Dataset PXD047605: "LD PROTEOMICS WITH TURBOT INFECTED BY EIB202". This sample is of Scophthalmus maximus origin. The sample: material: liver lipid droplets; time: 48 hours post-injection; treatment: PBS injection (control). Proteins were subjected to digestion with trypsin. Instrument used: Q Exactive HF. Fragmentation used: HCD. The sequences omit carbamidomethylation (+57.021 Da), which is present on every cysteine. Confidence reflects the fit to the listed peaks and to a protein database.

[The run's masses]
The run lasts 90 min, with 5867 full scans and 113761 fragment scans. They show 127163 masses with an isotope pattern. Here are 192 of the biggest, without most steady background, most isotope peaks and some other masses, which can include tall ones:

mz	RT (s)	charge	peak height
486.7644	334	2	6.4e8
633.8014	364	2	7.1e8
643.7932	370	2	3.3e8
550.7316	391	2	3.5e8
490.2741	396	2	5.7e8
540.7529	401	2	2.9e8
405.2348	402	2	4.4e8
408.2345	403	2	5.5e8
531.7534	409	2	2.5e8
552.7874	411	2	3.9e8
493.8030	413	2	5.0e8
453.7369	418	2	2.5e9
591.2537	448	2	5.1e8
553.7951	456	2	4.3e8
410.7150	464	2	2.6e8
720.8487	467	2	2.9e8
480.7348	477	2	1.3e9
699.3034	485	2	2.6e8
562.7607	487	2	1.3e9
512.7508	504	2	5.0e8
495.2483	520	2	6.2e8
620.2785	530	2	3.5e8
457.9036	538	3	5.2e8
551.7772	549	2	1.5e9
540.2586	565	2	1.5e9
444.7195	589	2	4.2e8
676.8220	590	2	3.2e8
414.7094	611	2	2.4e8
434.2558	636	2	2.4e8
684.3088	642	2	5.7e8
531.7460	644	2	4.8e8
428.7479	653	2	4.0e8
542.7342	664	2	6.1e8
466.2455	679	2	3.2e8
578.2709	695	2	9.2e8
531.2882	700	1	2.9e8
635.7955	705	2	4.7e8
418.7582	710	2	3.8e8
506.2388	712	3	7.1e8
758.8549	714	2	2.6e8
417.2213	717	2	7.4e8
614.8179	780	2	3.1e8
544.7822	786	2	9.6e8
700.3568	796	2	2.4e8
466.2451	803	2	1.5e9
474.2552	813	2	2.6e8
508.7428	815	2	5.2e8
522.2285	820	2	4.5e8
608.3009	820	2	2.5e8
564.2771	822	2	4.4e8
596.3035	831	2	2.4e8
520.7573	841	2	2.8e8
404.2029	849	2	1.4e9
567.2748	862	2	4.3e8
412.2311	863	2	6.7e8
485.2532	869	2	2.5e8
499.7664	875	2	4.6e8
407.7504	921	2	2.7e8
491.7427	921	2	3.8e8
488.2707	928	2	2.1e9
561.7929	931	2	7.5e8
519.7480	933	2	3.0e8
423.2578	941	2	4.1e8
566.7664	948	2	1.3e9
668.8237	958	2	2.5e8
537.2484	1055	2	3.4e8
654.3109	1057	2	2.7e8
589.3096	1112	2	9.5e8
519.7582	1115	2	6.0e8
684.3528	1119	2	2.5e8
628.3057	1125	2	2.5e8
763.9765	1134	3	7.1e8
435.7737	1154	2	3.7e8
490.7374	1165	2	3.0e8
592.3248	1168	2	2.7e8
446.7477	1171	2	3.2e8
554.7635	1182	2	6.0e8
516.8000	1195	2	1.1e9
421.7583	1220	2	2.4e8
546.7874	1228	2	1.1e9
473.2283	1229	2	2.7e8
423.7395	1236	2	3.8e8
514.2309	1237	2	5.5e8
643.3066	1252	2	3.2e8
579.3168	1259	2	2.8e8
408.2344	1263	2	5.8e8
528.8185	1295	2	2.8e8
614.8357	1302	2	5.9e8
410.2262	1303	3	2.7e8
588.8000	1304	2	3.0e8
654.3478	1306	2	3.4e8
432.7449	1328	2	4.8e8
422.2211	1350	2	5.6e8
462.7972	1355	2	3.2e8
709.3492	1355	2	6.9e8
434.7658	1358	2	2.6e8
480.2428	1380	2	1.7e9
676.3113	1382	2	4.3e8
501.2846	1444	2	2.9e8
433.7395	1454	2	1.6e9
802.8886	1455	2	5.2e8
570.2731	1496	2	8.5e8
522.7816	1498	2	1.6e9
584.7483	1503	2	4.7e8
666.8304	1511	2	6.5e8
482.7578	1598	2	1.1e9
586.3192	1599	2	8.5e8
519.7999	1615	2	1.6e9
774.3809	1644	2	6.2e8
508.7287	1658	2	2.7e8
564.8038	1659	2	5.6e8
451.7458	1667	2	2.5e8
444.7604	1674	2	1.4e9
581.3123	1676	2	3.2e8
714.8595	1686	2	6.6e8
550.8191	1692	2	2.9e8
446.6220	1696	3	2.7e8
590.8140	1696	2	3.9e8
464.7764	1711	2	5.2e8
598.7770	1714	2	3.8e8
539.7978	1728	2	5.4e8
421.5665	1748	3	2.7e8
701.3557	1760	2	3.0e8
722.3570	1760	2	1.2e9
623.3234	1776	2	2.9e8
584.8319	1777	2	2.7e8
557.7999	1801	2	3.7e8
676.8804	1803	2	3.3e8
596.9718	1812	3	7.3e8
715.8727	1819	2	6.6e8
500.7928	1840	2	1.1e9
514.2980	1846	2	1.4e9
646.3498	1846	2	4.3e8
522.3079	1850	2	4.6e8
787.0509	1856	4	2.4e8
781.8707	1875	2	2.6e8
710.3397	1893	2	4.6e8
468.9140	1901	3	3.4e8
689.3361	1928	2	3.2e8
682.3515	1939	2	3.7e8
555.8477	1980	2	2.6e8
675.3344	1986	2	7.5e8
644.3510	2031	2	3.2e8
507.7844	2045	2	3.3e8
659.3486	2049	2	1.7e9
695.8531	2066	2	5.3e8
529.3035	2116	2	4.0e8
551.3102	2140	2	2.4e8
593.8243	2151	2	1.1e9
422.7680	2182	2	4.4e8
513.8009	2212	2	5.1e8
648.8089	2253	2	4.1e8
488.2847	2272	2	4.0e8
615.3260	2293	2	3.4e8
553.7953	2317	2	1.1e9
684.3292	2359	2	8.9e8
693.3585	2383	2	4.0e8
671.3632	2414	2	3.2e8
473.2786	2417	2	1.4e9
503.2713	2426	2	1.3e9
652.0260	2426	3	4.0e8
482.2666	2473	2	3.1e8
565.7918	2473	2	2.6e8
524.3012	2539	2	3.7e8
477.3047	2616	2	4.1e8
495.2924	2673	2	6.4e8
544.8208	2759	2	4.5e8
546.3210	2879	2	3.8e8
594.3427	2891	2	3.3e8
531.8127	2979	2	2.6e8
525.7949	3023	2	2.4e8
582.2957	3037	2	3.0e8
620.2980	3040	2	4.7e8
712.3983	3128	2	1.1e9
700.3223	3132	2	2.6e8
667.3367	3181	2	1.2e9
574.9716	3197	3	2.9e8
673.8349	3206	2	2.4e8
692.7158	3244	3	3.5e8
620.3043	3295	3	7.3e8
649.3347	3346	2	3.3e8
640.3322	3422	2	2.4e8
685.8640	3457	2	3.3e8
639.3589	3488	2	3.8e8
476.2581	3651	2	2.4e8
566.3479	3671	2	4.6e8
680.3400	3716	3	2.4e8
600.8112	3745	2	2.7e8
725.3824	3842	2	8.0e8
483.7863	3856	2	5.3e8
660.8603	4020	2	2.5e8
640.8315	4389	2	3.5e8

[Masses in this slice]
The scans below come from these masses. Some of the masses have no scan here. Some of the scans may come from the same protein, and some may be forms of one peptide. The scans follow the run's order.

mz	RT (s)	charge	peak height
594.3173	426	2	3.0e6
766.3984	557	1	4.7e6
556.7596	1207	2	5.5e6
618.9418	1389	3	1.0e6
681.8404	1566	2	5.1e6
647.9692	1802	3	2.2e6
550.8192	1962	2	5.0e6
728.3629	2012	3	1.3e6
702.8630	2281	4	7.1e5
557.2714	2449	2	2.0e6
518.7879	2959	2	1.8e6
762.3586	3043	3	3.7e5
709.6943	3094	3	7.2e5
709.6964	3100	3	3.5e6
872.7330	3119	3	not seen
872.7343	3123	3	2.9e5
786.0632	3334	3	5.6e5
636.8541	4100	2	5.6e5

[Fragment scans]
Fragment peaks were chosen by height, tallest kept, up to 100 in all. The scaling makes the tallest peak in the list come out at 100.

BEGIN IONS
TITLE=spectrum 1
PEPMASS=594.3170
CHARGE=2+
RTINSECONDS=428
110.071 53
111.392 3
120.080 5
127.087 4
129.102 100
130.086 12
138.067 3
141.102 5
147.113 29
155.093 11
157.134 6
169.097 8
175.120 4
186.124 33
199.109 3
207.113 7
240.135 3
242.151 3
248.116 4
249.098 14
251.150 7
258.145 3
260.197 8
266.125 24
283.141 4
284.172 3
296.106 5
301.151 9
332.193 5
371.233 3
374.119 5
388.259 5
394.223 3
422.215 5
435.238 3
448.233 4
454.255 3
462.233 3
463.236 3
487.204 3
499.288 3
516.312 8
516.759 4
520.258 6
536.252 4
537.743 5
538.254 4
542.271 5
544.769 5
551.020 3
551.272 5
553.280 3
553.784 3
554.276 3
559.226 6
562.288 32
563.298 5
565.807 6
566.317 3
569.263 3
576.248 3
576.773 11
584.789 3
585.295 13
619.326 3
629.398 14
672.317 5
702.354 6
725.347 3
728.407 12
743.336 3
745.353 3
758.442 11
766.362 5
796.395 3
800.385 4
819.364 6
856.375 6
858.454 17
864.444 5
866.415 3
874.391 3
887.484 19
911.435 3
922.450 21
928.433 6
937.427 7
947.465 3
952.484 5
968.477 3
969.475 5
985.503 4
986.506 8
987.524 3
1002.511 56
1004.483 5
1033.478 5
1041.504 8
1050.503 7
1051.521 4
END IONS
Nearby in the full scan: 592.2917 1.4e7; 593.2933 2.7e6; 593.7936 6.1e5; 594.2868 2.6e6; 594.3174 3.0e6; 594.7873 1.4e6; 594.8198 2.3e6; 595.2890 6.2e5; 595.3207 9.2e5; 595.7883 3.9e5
Assignments:
y1-H2O: 129.102
y1-NH3: 130.086
y1: 147.113
b2-NH3: 169.097
b2: 186.124
y2: 260.197
b3-H2O: 283.141
b3: 301.151
y3-NH3: 371.233
internal DEE: 374.119
y3: 388.259
y7-H2O(2+): 435.238
internal DEEI: 487.204
y4-NH3: 499.288
y4: 516.312
y9(2+): 565.807
y5: 629.398
b6: 672.317
y6: 758.442
b7: 800.385
y7: 887.484
b8: 928.433
y8: 1002.511
First choice: GKDEEIQQLK
Est. probability: 0.99

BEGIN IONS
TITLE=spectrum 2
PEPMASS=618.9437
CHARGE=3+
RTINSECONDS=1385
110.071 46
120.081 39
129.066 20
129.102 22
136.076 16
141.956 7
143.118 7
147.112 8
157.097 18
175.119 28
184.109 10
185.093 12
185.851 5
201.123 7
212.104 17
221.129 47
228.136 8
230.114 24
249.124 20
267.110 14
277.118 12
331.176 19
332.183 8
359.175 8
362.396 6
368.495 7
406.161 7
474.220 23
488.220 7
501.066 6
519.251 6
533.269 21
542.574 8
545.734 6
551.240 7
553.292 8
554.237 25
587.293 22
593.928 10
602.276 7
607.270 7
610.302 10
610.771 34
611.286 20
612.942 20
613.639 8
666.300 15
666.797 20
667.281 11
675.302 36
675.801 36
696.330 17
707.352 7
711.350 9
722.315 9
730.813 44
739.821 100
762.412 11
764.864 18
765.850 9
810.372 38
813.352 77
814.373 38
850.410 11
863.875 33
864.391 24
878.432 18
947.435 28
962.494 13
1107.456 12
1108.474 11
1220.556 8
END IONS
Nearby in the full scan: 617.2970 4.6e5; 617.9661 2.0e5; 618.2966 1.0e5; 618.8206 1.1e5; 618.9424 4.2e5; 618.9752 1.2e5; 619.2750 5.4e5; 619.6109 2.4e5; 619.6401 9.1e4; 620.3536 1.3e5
Assignments:
H immonium: 110.071
F immonium: 120.081
b2: 129.066
Y immonium: 136.076
y1: 175.119
b3-H2O: 212.104
internal TF-CO: 221.129
b3: 230.114
internal TF: 249.124
internal FE: 277.118
b4-H2O: 359.175
internal FEE: 406.161
y7(2+): 474.220
b5-H2O: 488.220
y4: 533.269
y12(3+): 542.574
y8(2+): 554.237
y9(2+): 610.771
precursor-H2O(3+): 612.942
y10-H2O(2+): 666.300
y10-NH3(2+): 666.797
y10(2+): 675.302
y10(2+) isotope: 675.801
y5: 696.330
y11-H2O(2+): 730.813
y11(2+): 739.821
y6: 810.372
y12(2+): 813.352
y13(2+): 863.875
y7: 947.435
y8: 1107.456
y9: 1220.556
First choice: GATFEELCHNYTQER
Est. probability: 0.99

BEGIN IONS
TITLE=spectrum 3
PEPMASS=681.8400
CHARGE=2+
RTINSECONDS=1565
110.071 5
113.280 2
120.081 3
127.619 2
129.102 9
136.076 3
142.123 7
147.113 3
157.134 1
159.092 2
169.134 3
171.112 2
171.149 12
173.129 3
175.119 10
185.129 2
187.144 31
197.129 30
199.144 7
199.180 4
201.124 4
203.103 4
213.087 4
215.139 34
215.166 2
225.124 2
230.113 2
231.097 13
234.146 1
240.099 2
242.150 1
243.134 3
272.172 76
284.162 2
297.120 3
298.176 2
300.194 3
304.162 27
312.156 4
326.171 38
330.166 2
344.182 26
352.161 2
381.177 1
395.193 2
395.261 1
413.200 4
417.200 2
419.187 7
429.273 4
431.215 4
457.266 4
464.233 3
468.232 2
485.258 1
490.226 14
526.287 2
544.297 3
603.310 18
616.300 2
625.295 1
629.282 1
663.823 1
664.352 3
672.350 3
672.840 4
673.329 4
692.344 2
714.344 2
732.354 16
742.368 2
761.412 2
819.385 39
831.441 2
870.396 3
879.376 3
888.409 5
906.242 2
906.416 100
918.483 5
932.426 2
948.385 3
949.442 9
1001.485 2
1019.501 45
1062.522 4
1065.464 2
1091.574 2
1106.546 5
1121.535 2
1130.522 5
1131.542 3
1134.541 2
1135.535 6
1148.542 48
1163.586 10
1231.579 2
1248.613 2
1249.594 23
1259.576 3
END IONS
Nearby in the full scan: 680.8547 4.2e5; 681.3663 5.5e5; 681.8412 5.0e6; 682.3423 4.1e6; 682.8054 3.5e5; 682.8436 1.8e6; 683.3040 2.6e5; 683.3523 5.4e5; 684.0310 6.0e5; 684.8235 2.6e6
Assignments:
internal LA-CO: 157.134
internal LS-CO: 173.129
y1: 175.119
internal LA: 185.129
a2: 187.144
b2-H2O: 197.129
internal LS: 201.124
internal TE-CO: 203.103
internal TE-H2O: 213.087
b2: 215.139
internal EL-H2O: 225.124
internal TE: 231.097
internal EL: 243.134
y2: 304.162
internal ELS-H2O: 312.156
b3-H2O: 326.171
internal ELS: 330.166
b3: 344.182
internal ELSS: 417.200
y3: 419.187
a4: 429.273
internal TELS: 431.215
b4: 457.266
y4: 490.226
b5-H2O: 526.287
b5: 544.297
y5: 603.310
y11-H2O(2+): 616.300
y11(2+): 625.295
precursor-H2O(2+): 672.840
precursor-NH3(2+): 673.329
y6-H2O: 714.344
y6: 732.354
b7-H2O: 742.368
y7: 819.385
y8-H2O: 888.409
y8: 906.416
y9-H2O: 1001.485
y9: 1019.501
y10: 1148.542
y11-H2O: 1231.579
y11: 1249.594
First choice: ITELSSELADER
Est. probability: 0.99

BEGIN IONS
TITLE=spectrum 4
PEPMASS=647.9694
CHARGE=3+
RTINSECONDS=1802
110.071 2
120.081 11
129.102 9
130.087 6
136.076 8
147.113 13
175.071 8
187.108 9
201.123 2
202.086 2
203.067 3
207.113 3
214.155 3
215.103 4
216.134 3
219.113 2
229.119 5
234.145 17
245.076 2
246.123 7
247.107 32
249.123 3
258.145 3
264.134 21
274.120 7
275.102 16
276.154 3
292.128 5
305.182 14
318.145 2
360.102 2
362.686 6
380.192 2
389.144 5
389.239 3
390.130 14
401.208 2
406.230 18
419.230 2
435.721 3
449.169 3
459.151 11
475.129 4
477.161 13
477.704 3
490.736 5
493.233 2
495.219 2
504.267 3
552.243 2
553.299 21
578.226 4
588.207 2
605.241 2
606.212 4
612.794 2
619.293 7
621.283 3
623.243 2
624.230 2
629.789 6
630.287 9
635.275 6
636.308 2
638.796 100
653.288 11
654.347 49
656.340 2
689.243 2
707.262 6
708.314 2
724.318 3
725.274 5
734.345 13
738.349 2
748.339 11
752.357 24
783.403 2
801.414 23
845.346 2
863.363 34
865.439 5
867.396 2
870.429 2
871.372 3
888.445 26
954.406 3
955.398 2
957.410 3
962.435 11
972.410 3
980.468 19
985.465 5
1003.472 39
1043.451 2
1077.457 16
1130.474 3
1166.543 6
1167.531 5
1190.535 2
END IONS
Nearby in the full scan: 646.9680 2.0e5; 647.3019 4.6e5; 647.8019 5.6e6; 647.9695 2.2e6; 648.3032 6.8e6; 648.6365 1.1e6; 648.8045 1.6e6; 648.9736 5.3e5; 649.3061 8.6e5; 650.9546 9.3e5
Assignments:
H immonium: 110.071
y1-H2O: 129.102
y1-NH3: 130.087
y1: 147.113
y2-H2O: 258.145
y2: 276.154
b6-H2O(2+): 318.145
internal DED: 360.102
b3: 380.192
y3: 389.239
internal DEDD: 475.129
b9(2+): 490.736
b4: 495.219
y4: 504.267
b5: 552.243
y5: 619.293
b6-H2O: 635.275
y11-H2O(2+): 636.308
b6: 653.288
b7-H2O: 734.345
y6: 748.339
b7: 752.357
y7-H2O: 845.346
y7: 863.363
b8: 865.439
y8: 962.435
b9: 980.468
y9: 1077.457
y10: 1190.535
First choice: LEHDGTVLDVDEDDIEK
Est. probability: 0.99
Probably mixed in: QYDSFTFTASK (2+, m/z 647.80): y2 234.145, b2 292.128, y3 305.182, y4 406.230, y5 553.299, y6 654.347, y7 801.414, y8 888.445, y9 1003.472

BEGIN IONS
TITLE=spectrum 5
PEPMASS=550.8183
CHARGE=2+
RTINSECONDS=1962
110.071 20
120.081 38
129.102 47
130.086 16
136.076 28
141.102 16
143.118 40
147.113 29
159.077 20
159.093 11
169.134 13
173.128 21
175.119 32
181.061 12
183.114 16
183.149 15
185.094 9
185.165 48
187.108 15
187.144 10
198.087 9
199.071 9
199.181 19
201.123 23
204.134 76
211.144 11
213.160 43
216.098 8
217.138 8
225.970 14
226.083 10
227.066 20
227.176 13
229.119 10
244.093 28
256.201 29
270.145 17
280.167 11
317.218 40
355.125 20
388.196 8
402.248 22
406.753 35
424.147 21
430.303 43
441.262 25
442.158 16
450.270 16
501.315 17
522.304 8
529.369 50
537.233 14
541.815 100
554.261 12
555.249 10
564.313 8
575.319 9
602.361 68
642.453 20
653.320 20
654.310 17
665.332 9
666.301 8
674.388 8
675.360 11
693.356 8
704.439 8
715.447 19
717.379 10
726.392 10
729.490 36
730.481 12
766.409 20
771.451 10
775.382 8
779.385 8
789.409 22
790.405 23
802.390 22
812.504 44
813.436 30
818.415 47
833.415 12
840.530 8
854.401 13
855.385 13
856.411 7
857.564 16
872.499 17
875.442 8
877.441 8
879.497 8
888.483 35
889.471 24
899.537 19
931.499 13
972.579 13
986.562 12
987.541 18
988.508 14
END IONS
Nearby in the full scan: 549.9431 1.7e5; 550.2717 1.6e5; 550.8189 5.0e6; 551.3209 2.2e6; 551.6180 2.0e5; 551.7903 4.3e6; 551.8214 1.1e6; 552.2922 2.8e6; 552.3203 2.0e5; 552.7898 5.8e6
Assignments:
y1-H2O: 129.102
y1-NH3: 130.086
y1: 147.113
y2-NH3: 187.108
y2: 204.134
a2: 216.098
b2-H2O: 226.083
b2-NH3: 227.066
b2: 244.093
y3: 317.218
b3-NH3: 355.125
y4: 430.303
b4-NH3: 442.158
y5: 529.369
precursor-H2O(2+): 541.815
b5-H2O: 554.261
y6: 642.453
b6-H2O: 653.320
b6-NH3: 654.310
y7: 729.490
b7-H2O: 766.409
b8-H2O: 879.497
y9: 972.579
First choice: QDQSIVLLGK
Est. probability: 0.99

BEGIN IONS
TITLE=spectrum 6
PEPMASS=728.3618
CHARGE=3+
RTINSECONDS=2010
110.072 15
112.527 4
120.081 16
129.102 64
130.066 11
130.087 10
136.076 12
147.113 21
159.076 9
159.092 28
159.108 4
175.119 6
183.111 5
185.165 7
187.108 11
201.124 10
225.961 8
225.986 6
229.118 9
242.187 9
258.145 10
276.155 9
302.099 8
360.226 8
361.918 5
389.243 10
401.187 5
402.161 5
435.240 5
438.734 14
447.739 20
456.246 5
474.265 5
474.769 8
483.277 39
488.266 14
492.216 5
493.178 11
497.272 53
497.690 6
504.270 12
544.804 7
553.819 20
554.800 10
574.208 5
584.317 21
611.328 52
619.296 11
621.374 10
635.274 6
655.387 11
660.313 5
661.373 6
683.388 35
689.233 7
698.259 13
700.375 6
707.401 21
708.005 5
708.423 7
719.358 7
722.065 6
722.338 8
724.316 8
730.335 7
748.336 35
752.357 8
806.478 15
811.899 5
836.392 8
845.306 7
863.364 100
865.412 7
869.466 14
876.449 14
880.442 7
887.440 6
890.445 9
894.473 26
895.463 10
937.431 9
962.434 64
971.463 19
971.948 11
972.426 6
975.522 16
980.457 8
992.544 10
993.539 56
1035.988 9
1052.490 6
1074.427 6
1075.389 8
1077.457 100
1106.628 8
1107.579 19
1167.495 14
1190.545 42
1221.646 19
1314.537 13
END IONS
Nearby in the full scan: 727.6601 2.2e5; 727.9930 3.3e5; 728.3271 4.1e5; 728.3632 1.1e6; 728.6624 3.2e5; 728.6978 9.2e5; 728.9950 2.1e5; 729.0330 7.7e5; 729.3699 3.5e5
Relative to scan 4, the neutral mass is about 241.18 Da heavier. Recurring here: that scan's y3, y4, y5, y6, y7, y8, y9 and y10. Shifted by that mass: scan 4's b3 to 621.374 (b5 here), b6 to 894.473 (b8 here), b7 to 993.539 (b9 here), b8 to 1106.628 (b10 here), b9 to 1221.646 (b11 here).
Assignments:
H immonium: 110.072
y1-H2O: 129.102
y2-NH3(2+): 130.066
y1-NH3: 130.087
y1: 147.113
internal GT: 159.076
internal TV: 201.124
internal LD: 229.118
b2: 242.187
y2-H2O: 258.145
y2: 276.155
y3: 389.243
b8-H2O(2+): 438.734
b8(2+): 447.739
b9-H2O(2+): 488.266
b9(2+): 497.272
y4: 504.270
b10-H2O(2+): 544.804
b10(2+): 553.819
b11(2+): 611.328
y5: 619.296
b5: 621.374
y6-H2O: 730.335
y6: 748.336
y7: 863.364
b8-H2O: 876.449
b8: 894.473
y8: 962.434
y17(2+): 971.463
b9-H2O: 975.522
b9: 993.539
y9: 1077.457
b10: 1106.628
y10: 1190.545
b11: 1221.646
First choice: IKLEHDGTVLDVDEDDIEK
Est. probability: 0.99

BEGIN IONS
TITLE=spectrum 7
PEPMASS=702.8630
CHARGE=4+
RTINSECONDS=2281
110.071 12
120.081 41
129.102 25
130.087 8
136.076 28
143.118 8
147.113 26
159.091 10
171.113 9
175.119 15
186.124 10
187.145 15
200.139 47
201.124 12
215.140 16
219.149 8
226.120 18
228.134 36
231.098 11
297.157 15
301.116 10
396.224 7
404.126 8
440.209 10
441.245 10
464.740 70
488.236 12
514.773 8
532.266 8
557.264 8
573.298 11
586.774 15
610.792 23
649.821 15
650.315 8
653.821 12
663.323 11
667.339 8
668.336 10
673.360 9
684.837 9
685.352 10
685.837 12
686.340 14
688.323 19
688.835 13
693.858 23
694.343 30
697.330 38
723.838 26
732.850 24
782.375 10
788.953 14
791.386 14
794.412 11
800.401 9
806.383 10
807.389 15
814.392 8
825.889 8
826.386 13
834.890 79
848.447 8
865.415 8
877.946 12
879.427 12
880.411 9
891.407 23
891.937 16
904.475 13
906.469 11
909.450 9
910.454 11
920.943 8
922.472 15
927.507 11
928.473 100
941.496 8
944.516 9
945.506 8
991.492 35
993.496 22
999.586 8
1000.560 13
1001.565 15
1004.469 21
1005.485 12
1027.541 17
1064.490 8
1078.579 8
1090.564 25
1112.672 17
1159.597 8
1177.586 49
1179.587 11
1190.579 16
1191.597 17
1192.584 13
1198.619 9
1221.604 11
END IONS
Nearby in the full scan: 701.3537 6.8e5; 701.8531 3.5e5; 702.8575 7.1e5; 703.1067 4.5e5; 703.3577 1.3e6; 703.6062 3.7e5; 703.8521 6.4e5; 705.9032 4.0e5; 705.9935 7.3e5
Assignments:
H immonium: 110.071
F immonium: 120.081
y1-H2O: 129.102
y1-NH3: 130.087
y1: 147.113
b2: 231.098
b7(2+): 440.209
internal PQSK: 441.245
y8(2+): 464.740
y4: 488.236
b9(2+): 532.266
b11(2+): 653.821
internal PQSKPE: 667.339
y6-H2O: 685.352
y6-NH3: 686.340
b12-H2O(2+): 688.323
b12(2+): 697.330
b13-H2O(2+): 723.838
b13(2+): 732.850
y15-NH3(2+): 800.401
b14(2+): 806.383
y7-NH3: 814.392
b15-H2O(2+): 825.889
b15-NH3(2+): 826.386
b15(2+): 834.890
y8-H2O: 910.454
y8: 928.473
y9: 1027.541
b10: 1192.584
First choice: TELHFNHLAENSAFGIVPQSKPEDK
Est. probability: 0.90

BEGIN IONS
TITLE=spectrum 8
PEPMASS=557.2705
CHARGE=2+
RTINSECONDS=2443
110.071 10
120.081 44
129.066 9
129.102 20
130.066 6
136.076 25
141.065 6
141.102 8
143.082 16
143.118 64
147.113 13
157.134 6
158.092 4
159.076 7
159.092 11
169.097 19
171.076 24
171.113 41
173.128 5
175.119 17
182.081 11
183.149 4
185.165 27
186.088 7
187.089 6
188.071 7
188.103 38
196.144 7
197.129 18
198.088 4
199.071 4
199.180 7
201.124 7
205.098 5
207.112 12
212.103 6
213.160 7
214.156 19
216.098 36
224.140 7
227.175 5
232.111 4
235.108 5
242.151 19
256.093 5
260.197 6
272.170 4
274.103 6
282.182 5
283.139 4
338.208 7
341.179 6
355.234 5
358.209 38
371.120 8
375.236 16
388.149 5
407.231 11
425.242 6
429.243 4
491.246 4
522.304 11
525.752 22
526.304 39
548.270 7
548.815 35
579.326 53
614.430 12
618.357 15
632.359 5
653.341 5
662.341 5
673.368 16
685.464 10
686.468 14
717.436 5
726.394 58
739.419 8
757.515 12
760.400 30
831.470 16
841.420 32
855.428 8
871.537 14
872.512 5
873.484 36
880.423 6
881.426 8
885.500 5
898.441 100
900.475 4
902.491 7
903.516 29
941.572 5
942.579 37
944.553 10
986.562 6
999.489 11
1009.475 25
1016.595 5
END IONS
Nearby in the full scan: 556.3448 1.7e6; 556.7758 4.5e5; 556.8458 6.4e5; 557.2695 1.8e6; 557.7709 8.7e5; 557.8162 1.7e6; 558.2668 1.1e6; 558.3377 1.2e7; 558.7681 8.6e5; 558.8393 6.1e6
Assignments:
F immonium: 120.081
y1-NH3: 158.092
y1: 175.119
a2: 188.103
b2-H2O: 198.088
b2-NH3: 199.071
b2: 216.098
b3-NH3: 256.093
internal TGD: 274.103
y3-NH3: 358.209
b4-NH3: 371.120
y3: 375.236
b4: 388.149
y9-H2O(2+): 491.246
y4: 522.304
precursor-H2O(2+): 548.270
y5: 579.326
y6: 726.394
y7: 841.420
y8-H2O: 880.423
y8: 898.441
y9: 999.489
First choice: NTGDFGFSLR
Est. probability: 0.99
Probably mixed in: QLLSFPAPNK (2+, m/z 557.82): y1 147.113, b2 242.151, b3 355.234, y4 429.243, y6 673.368, y7 760.400, y8 873.484, y9 986.562

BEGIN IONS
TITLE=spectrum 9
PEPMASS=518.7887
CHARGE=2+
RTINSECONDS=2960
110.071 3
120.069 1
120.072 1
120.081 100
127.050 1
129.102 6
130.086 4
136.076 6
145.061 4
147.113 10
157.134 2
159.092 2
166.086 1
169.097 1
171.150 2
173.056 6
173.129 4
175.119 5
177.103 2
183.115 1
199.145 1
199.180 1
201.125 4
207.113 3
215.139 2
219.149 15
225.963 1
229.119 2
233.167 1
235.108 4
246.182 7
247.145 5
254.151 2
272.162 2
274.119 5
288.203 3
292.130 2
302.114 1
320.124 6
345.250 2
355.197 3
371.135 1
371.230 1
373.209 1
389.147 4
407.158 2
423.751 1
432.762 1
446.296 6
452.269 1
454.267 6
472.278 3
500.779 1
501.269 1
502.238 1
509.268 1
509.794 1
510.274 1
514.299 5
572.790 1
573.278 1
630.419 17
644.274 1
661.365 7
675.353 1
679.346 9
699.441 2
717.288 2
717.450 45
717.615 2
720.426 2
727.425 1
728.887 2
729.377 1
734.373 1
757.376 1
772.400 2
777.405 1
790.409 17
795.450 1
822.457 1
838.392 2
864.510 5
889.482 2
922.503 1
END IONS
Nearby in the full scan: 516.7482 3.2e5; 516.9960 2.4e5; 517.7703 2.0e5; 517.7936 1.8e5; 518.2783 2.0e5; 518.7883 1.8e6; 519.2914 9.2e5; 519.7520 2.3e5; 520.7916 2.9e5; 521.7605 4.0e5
Assignments:
F immonium: 120.081
y1-H2O: 129.102
y1-NH3: 130.086
a2: 145.061
y1: 147.113
internal VV-CO: 171.150
b2: 173.056
internal SL-CO: 173.129
internal SL-H2O: 183.115
internal VV: 199.145
internal SL: 201.125
internal FS-CO: 207.113
internal FS: 235.108
y2: 246.182
internal SLA-H2O: 254.151
internal SLA: 272.162
a3: 292.130
b3-H2O: 302.114
b3: 320.124
y3: 345.250
internal ATVV: 371.230
internal SLAT: 373.209
b4-H2O: 389.147
b4: 407.158
y8-H2O(2+): 423.751
y8(2+): 432.762
y4: 446.296
y9-H2O(2+): 452.269
precursor-NH3(2+): 510.274
y6: 630.419
y7-H2O: 699.441
y7: 717.450
y8: 864.510
First choice: DGFSLATVVK
Est. probability: 0.99

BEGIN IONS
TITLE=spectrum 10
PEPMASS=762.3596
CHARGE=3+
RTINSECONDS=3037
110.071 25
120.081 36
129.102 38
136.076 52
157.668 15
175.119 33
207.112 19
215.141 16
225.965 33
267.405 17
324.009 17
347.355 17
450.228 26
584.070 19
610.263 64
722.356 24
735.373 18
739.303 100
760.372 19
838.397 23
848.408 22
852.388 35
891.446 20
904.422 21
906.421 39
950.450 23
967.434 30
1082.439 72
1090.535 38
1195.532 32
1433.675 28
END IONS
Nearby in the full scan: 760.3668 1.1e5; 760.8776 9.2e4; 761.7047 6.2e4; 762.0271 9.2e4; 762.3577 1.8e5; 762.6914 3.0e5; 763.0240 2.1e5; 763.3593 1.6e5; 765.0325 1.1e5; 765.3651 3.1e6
Assignments:
Y immonium: 136.076
y1: 175.119
y4: 450.228
y5: 610.263
y6: 739.303
b14(2+): 838.397
y7: 852.388
b7: 906.421
y9: 1082.439
b9: 1090.535
y10: 1195.532
b12: 1433.675
First choice: YKEENIELALDDIECSTSR
Est. probability: 0.98

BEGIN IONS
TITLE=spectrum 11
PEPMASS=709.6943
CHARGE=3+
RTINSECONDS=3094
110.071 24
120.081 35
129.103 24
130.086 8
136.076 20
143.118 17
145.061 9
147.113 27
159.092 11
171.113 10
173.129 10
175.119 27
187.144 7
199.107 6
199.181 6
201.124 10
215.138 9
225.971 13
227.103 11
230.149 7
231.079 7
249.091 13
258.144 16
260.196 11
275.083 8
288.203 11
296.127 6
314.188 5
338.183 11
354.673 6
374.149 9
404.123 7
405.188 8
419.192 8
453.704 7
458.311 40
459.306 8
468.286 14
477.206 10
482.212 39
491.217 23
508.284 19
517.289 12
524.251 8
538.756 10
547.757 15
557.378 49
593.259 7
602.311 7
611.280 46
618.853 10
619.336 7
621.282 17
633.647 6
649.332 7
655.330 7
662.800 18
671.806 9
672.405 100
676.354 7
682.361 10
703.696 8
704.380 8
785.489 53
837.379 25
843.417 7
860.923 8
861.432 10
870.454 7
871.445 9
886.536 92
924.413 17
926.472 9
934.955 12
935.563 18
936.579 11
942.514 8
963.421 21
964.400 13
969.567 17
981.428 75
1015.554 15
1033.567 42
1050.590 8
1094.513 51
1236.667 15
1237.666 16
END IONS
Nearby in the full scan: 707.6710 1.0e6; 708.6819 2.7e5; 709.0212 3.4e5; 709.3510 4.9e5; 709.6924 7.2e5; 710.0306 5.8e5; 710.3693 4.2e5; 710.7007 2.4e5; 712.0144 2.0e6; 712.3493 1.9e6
Assignments:
H immonium: 110.071
internal GL-CO: 143.118
internal SG: 145.061
internal GL: 171.113
a2: 173.129
y1: 175.119
internal TL-CO: 187.144
internal PE-CO: 199.107
b2: 201.124
internal TL: 215.138
internal PE: 227.103
internal M(+15.99)T-H2O: 231.079
internal M(+15.99)T: 249.091
internal SGL: 258.144
y2: 288.203
b3: 338.183
b7(2+): 354.673
b8(2+): 419.192
b9-H2O(2+): 453.704
y4: 458.311
b10-H2O(2+): 482.212
b10(2+): 491.217
y9-H2O(2+): 508.284
y9(2+): 517.289
b5: 524.251
b11-H2O(2+): 538.756
b11(2+): 547.757
y5: 557.378
b6: 611.280
b12(2+): 621.282
b13-H2O(2+): 662.800
b13(2+): 671.806
y6: 672.405
precursor-H2O(3+): 703.696
y7: 785.489
b8: 837.379
y8: 886.536
b9: 924.413
b10-H2O: 963.421
b10: 981.428
y9-H2O: 1015.554
y9: 1033.567
b11: 1094.513
First choice: VTHGESPESGLM(+15.99)TLDVGLLR
Est. probability: 0.99

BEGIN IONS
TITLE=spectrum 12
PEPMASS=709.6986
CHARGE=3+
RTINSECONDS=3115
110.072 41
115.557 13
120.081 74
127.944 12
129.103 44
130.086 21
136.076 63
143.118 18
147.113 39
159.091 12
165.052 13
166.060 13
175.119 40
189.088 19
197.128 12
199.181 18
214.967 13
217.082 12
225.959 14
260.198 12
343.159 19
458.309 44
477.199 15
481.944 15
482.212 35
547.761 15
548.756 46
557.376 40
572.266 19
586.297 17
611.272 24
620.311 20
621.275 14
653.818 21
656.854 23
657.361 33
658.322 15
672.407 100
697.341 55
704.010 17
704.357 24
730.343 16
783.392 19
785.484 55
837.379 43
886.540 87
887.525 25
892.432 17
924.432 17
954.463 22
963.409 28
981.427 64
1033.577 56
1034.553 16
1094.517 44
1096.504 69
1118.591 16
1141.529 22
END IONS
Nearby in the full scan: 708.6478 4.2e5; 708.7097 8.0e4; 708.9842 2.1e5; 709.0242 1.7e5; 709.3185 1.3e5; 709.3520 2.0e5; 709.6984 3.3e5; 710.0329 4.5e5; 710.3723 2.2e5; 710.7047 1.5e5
The same precursor as scan 11 and at about the same time. The peaks in common include that scan's b12(2+), y1, y4, y5, y6, y7, y8 and y9.
Assignments:
H immonium: 110.072
y1: 175.119
internal ES-CO: 189.088
internal ES: 217.082
y4: 458.309
internal M(+15.99)TLD: 477.199
b10-H2O(2+): 482.212
b11(2+): 547.761
y5: 557.376
b6: 611.272
b12(2+): 621.275
y6: 672.407
precursor-NH3(3+): 704.010
y7: 785.484
b8: 837.379
y8: 886.540
b10-H2O: 963.409
b10: 981.427
y9: 1033.577
b11: 1094.517
First choice: VTHGESPESGLM(+15.99)TLDVGLLR
Est. probability: 0.99

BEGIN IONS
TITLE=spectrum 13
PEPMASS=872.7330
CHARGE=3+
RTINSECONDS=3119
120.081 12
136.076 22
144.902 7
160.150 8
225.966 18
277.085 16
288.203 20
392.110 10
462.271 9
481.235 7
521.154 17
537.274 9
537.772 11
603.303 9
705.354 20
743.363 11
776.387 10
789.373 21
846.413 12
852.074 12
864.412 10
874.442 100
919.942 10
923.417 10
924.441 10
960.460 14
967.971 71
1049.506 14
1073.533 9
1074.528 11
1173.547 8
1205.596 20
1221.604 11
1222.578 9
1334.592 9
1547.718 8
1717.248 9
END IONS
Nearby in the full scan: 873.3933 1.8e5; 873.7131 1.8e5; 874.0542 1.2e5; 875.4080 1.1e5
Assignments:
F immonium: 120.081
Y immonium: 136.076
y2: 288.203
y4: 462.271
b10(2+): 537.274
b10(2+) isotope: 537.772
y7: 705.354
y8: 776.387
b8: 846.413
y9: 923.417
b9: 960.460
b10: 1073.533
b10 isotope: 1074.528
First choice: RPAGESTFNIFYYM(+15.99)M(+15.99)AGADSSLR
Est. probability: 0.90

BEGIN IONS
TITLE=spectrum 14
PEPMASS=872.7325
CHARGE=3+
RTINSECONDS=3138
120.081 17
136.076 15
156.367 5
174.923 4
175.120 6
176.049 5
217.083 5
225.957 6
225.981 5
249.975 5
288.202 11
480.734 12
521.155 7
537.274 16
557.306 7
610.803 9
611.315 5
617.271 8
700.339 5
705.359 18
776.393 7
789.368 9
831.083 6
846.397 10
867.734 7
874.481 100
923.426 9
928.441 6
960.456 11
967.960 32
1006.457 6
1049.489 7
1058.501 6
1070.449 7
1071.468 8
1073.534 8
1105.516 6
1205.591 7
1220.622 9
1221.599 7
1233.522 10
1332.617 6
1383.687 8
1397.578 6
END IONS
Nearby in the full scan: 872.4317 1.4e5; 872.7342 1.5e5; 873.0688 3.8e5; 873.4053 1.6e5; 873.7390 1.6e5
The same precursor as scan 13 and at about the same time. Recurring here: scan 13's b8, b9, b10, b10(2+), y2, y7, y8 and y9.
Assignments:
F immonium: 120.081
Y immonium: 136.076
y1: 175.120
internal ES: 217.083
y2: 288.202
b9(2+): 480.734
b10(2+): 537.274
b11(2+): 610.803
y11(2+): 617.271
y7: 705.359
y8: 776.393
b8: 846.397
y9: 923.426
b9: 960.456
y10: 1070.449
b10: 1073.534
b11: 1220.622
y11: 1233.522
b12: 1383.687
First choice: RPAGESTFNIFYYM(+15.99)M(+15.99)AGADSSLR
Est. probability: 0.99

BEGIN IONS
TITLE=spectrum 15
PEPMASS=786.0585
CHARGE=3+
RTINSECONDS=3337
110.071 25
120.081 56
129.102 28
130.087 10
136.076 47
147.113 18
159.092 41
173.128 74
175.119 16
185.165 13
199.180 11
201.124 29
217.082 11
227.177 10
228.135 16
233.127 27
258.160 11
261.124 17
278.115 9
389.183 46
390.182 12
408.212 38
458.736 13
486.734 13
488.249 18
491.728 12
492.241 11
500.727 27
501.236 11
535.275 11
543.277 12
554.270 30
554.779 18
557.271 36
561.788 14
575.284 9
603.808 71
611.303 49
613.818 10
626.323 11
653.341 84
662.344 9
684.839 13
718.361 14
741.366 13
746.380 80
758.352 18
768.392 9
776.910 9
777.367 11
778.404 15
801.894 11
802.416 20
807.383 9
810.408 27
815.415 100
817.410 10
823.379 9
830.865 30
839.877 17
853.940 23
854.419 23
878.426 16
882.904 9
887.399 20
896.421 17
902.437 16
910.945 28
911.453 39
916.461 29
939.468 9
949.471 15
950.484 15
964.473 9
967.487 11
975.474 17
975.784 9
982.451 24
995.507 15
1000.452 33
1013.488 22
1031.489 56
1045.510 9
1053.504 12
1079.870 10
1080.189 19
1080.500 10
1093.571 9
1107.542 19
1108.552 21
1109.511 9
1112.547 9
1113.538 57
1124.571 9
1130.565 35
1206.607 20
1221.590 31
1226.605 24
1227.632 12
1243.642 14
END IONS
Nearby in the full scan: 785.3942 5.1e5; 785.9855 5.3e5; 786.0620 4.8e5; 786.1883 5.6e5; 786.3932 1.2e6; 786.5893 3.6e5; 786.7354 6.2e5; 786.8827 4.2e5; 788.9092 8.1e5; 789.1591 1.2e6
Assignments:
H immonium: 110.071
F immonium: 120.081
y1: 175.119
y7(2+): 408.212
y8(2+): 458.736
b9-H2O(2+): 491.728
b9(2+): 500.727
b10(2+): 557.271
b11(2+): 613.818
y6: 718.361
y7: 815.415
y8: 916.461
y17-NH3(2+): 950.484
b9-H2O: 982.451
b9: 1000.452
y9-H2O: 1013.488
y9: 1031.489
y10-H2O: 1112.547
b10: 1113.538
y10: 1130.565
b11: 1226.605
y11: 1243.642
First choice: SSQHSLCSLLIVDTPGFQNPR
Est. probability: 0.90

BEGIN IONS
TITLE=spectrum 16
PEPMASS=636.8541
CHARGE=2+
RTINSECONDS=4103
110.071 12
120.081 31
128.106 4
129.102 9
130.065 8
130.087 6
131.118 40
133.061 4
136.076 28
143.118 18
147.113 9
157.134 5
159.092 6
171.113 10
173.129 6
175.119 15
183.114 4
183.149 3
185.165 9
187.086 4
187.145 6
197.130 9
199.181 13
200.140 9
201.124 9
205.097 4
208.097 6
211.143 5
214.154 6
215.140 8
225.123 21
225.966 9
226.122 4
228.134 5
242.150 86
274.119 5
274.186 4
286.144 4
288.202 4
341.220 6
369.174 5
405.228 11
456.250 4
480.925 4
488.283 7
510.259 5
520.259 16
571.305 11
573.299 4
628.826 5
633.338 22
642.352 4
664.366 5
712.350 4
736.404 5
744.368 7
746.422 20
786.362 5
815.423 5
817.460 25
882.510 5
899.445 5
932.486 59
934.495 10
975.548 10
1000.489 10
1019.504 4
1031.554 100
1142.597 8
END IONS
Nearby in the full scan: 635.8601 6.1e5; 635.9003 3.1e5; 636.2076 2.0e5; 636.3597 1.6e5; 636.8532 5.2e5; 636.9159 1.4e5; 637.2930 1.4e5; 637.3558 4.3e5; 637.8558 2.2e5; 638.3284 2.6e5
Assignments:
y1: 175.119
internal QV-CO: 200.140
a2: 214.154
b2-NH3: 225.123
internal QV: 228.134
b2: 242.150
y2: 274.186
b3: 341.220
y3: 405.228
b4: 456.250
b5-NH3: 510.259
y4: 520.259
y10-H2O(2+): 571.305
y5: 633.338
y6: 746.422
y7: 817.460
y8: 932.486
y9: 1031.554
y10-NH3: 1142.597
First choice: LQVDALIDMVR
Est. probability: 0.99

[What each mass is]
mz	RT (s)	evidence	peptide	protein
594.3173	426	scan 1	GKDEEIQQLK	myo18ab
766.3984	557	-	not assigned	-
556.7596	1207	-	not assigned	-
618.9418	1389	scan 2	GATFEELCHNYTQER	myo18ab
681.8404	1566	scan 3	ITELSSELADER	myo18ab
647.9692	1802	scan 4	LEHDGTVLDVDEDDIEK	myo18ab
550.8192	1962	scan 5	QDQSIVLLGK	myo18ab
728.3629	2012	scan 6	IKLEHDGTVLDVDEDDIEK	myo18ab
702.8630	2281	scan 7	TELHFNHLAENSAFGIVPQSKPEDK	myo18ab
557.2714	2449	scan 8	NTGDFGFSLR	myo18ab
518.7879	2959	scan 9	DGFSLATVVK	myo18ab
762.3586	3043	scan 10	YKEENIELALDDIECSTSR	myo18ab
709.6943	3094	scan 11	VTHGESPESGLM(+15.99)TLDVGLLR	myo18ab
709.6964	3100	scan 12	VTHGESPESGLM(+15.99)TLDVGLLR	myo18ab
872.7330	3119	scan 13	RPAGESTFNIFYYM(+15.99)M(+15.99)AGADSSLR	myo18ab
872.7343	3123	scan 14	RPAGESTFNIFYYM(+15.99)M(+15.99)AGADSSLR	myo18ab
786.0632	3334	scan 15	SSQHSLCSLLIVDTPGFQNPR	myo18ab
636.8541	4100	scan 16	LQVDALIDMVR	myo18ab

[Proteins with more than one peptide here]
- Scans 1, 2, 3, 4, 5, 6, 7, 8, 9, 10, 11, 12, 13, 14, 15 and 16: 14 peptides of Myosin XVIIIAb (myo18ab, A0A8D3AYP1). These scans cover residues 236-245, 389-398, 411-429, 521-530, 618-665, 786-806, 813-827, 844-862, 1036-1046, 1071-1090, 1255-1264 and 1288-1299 of its 2501 residues.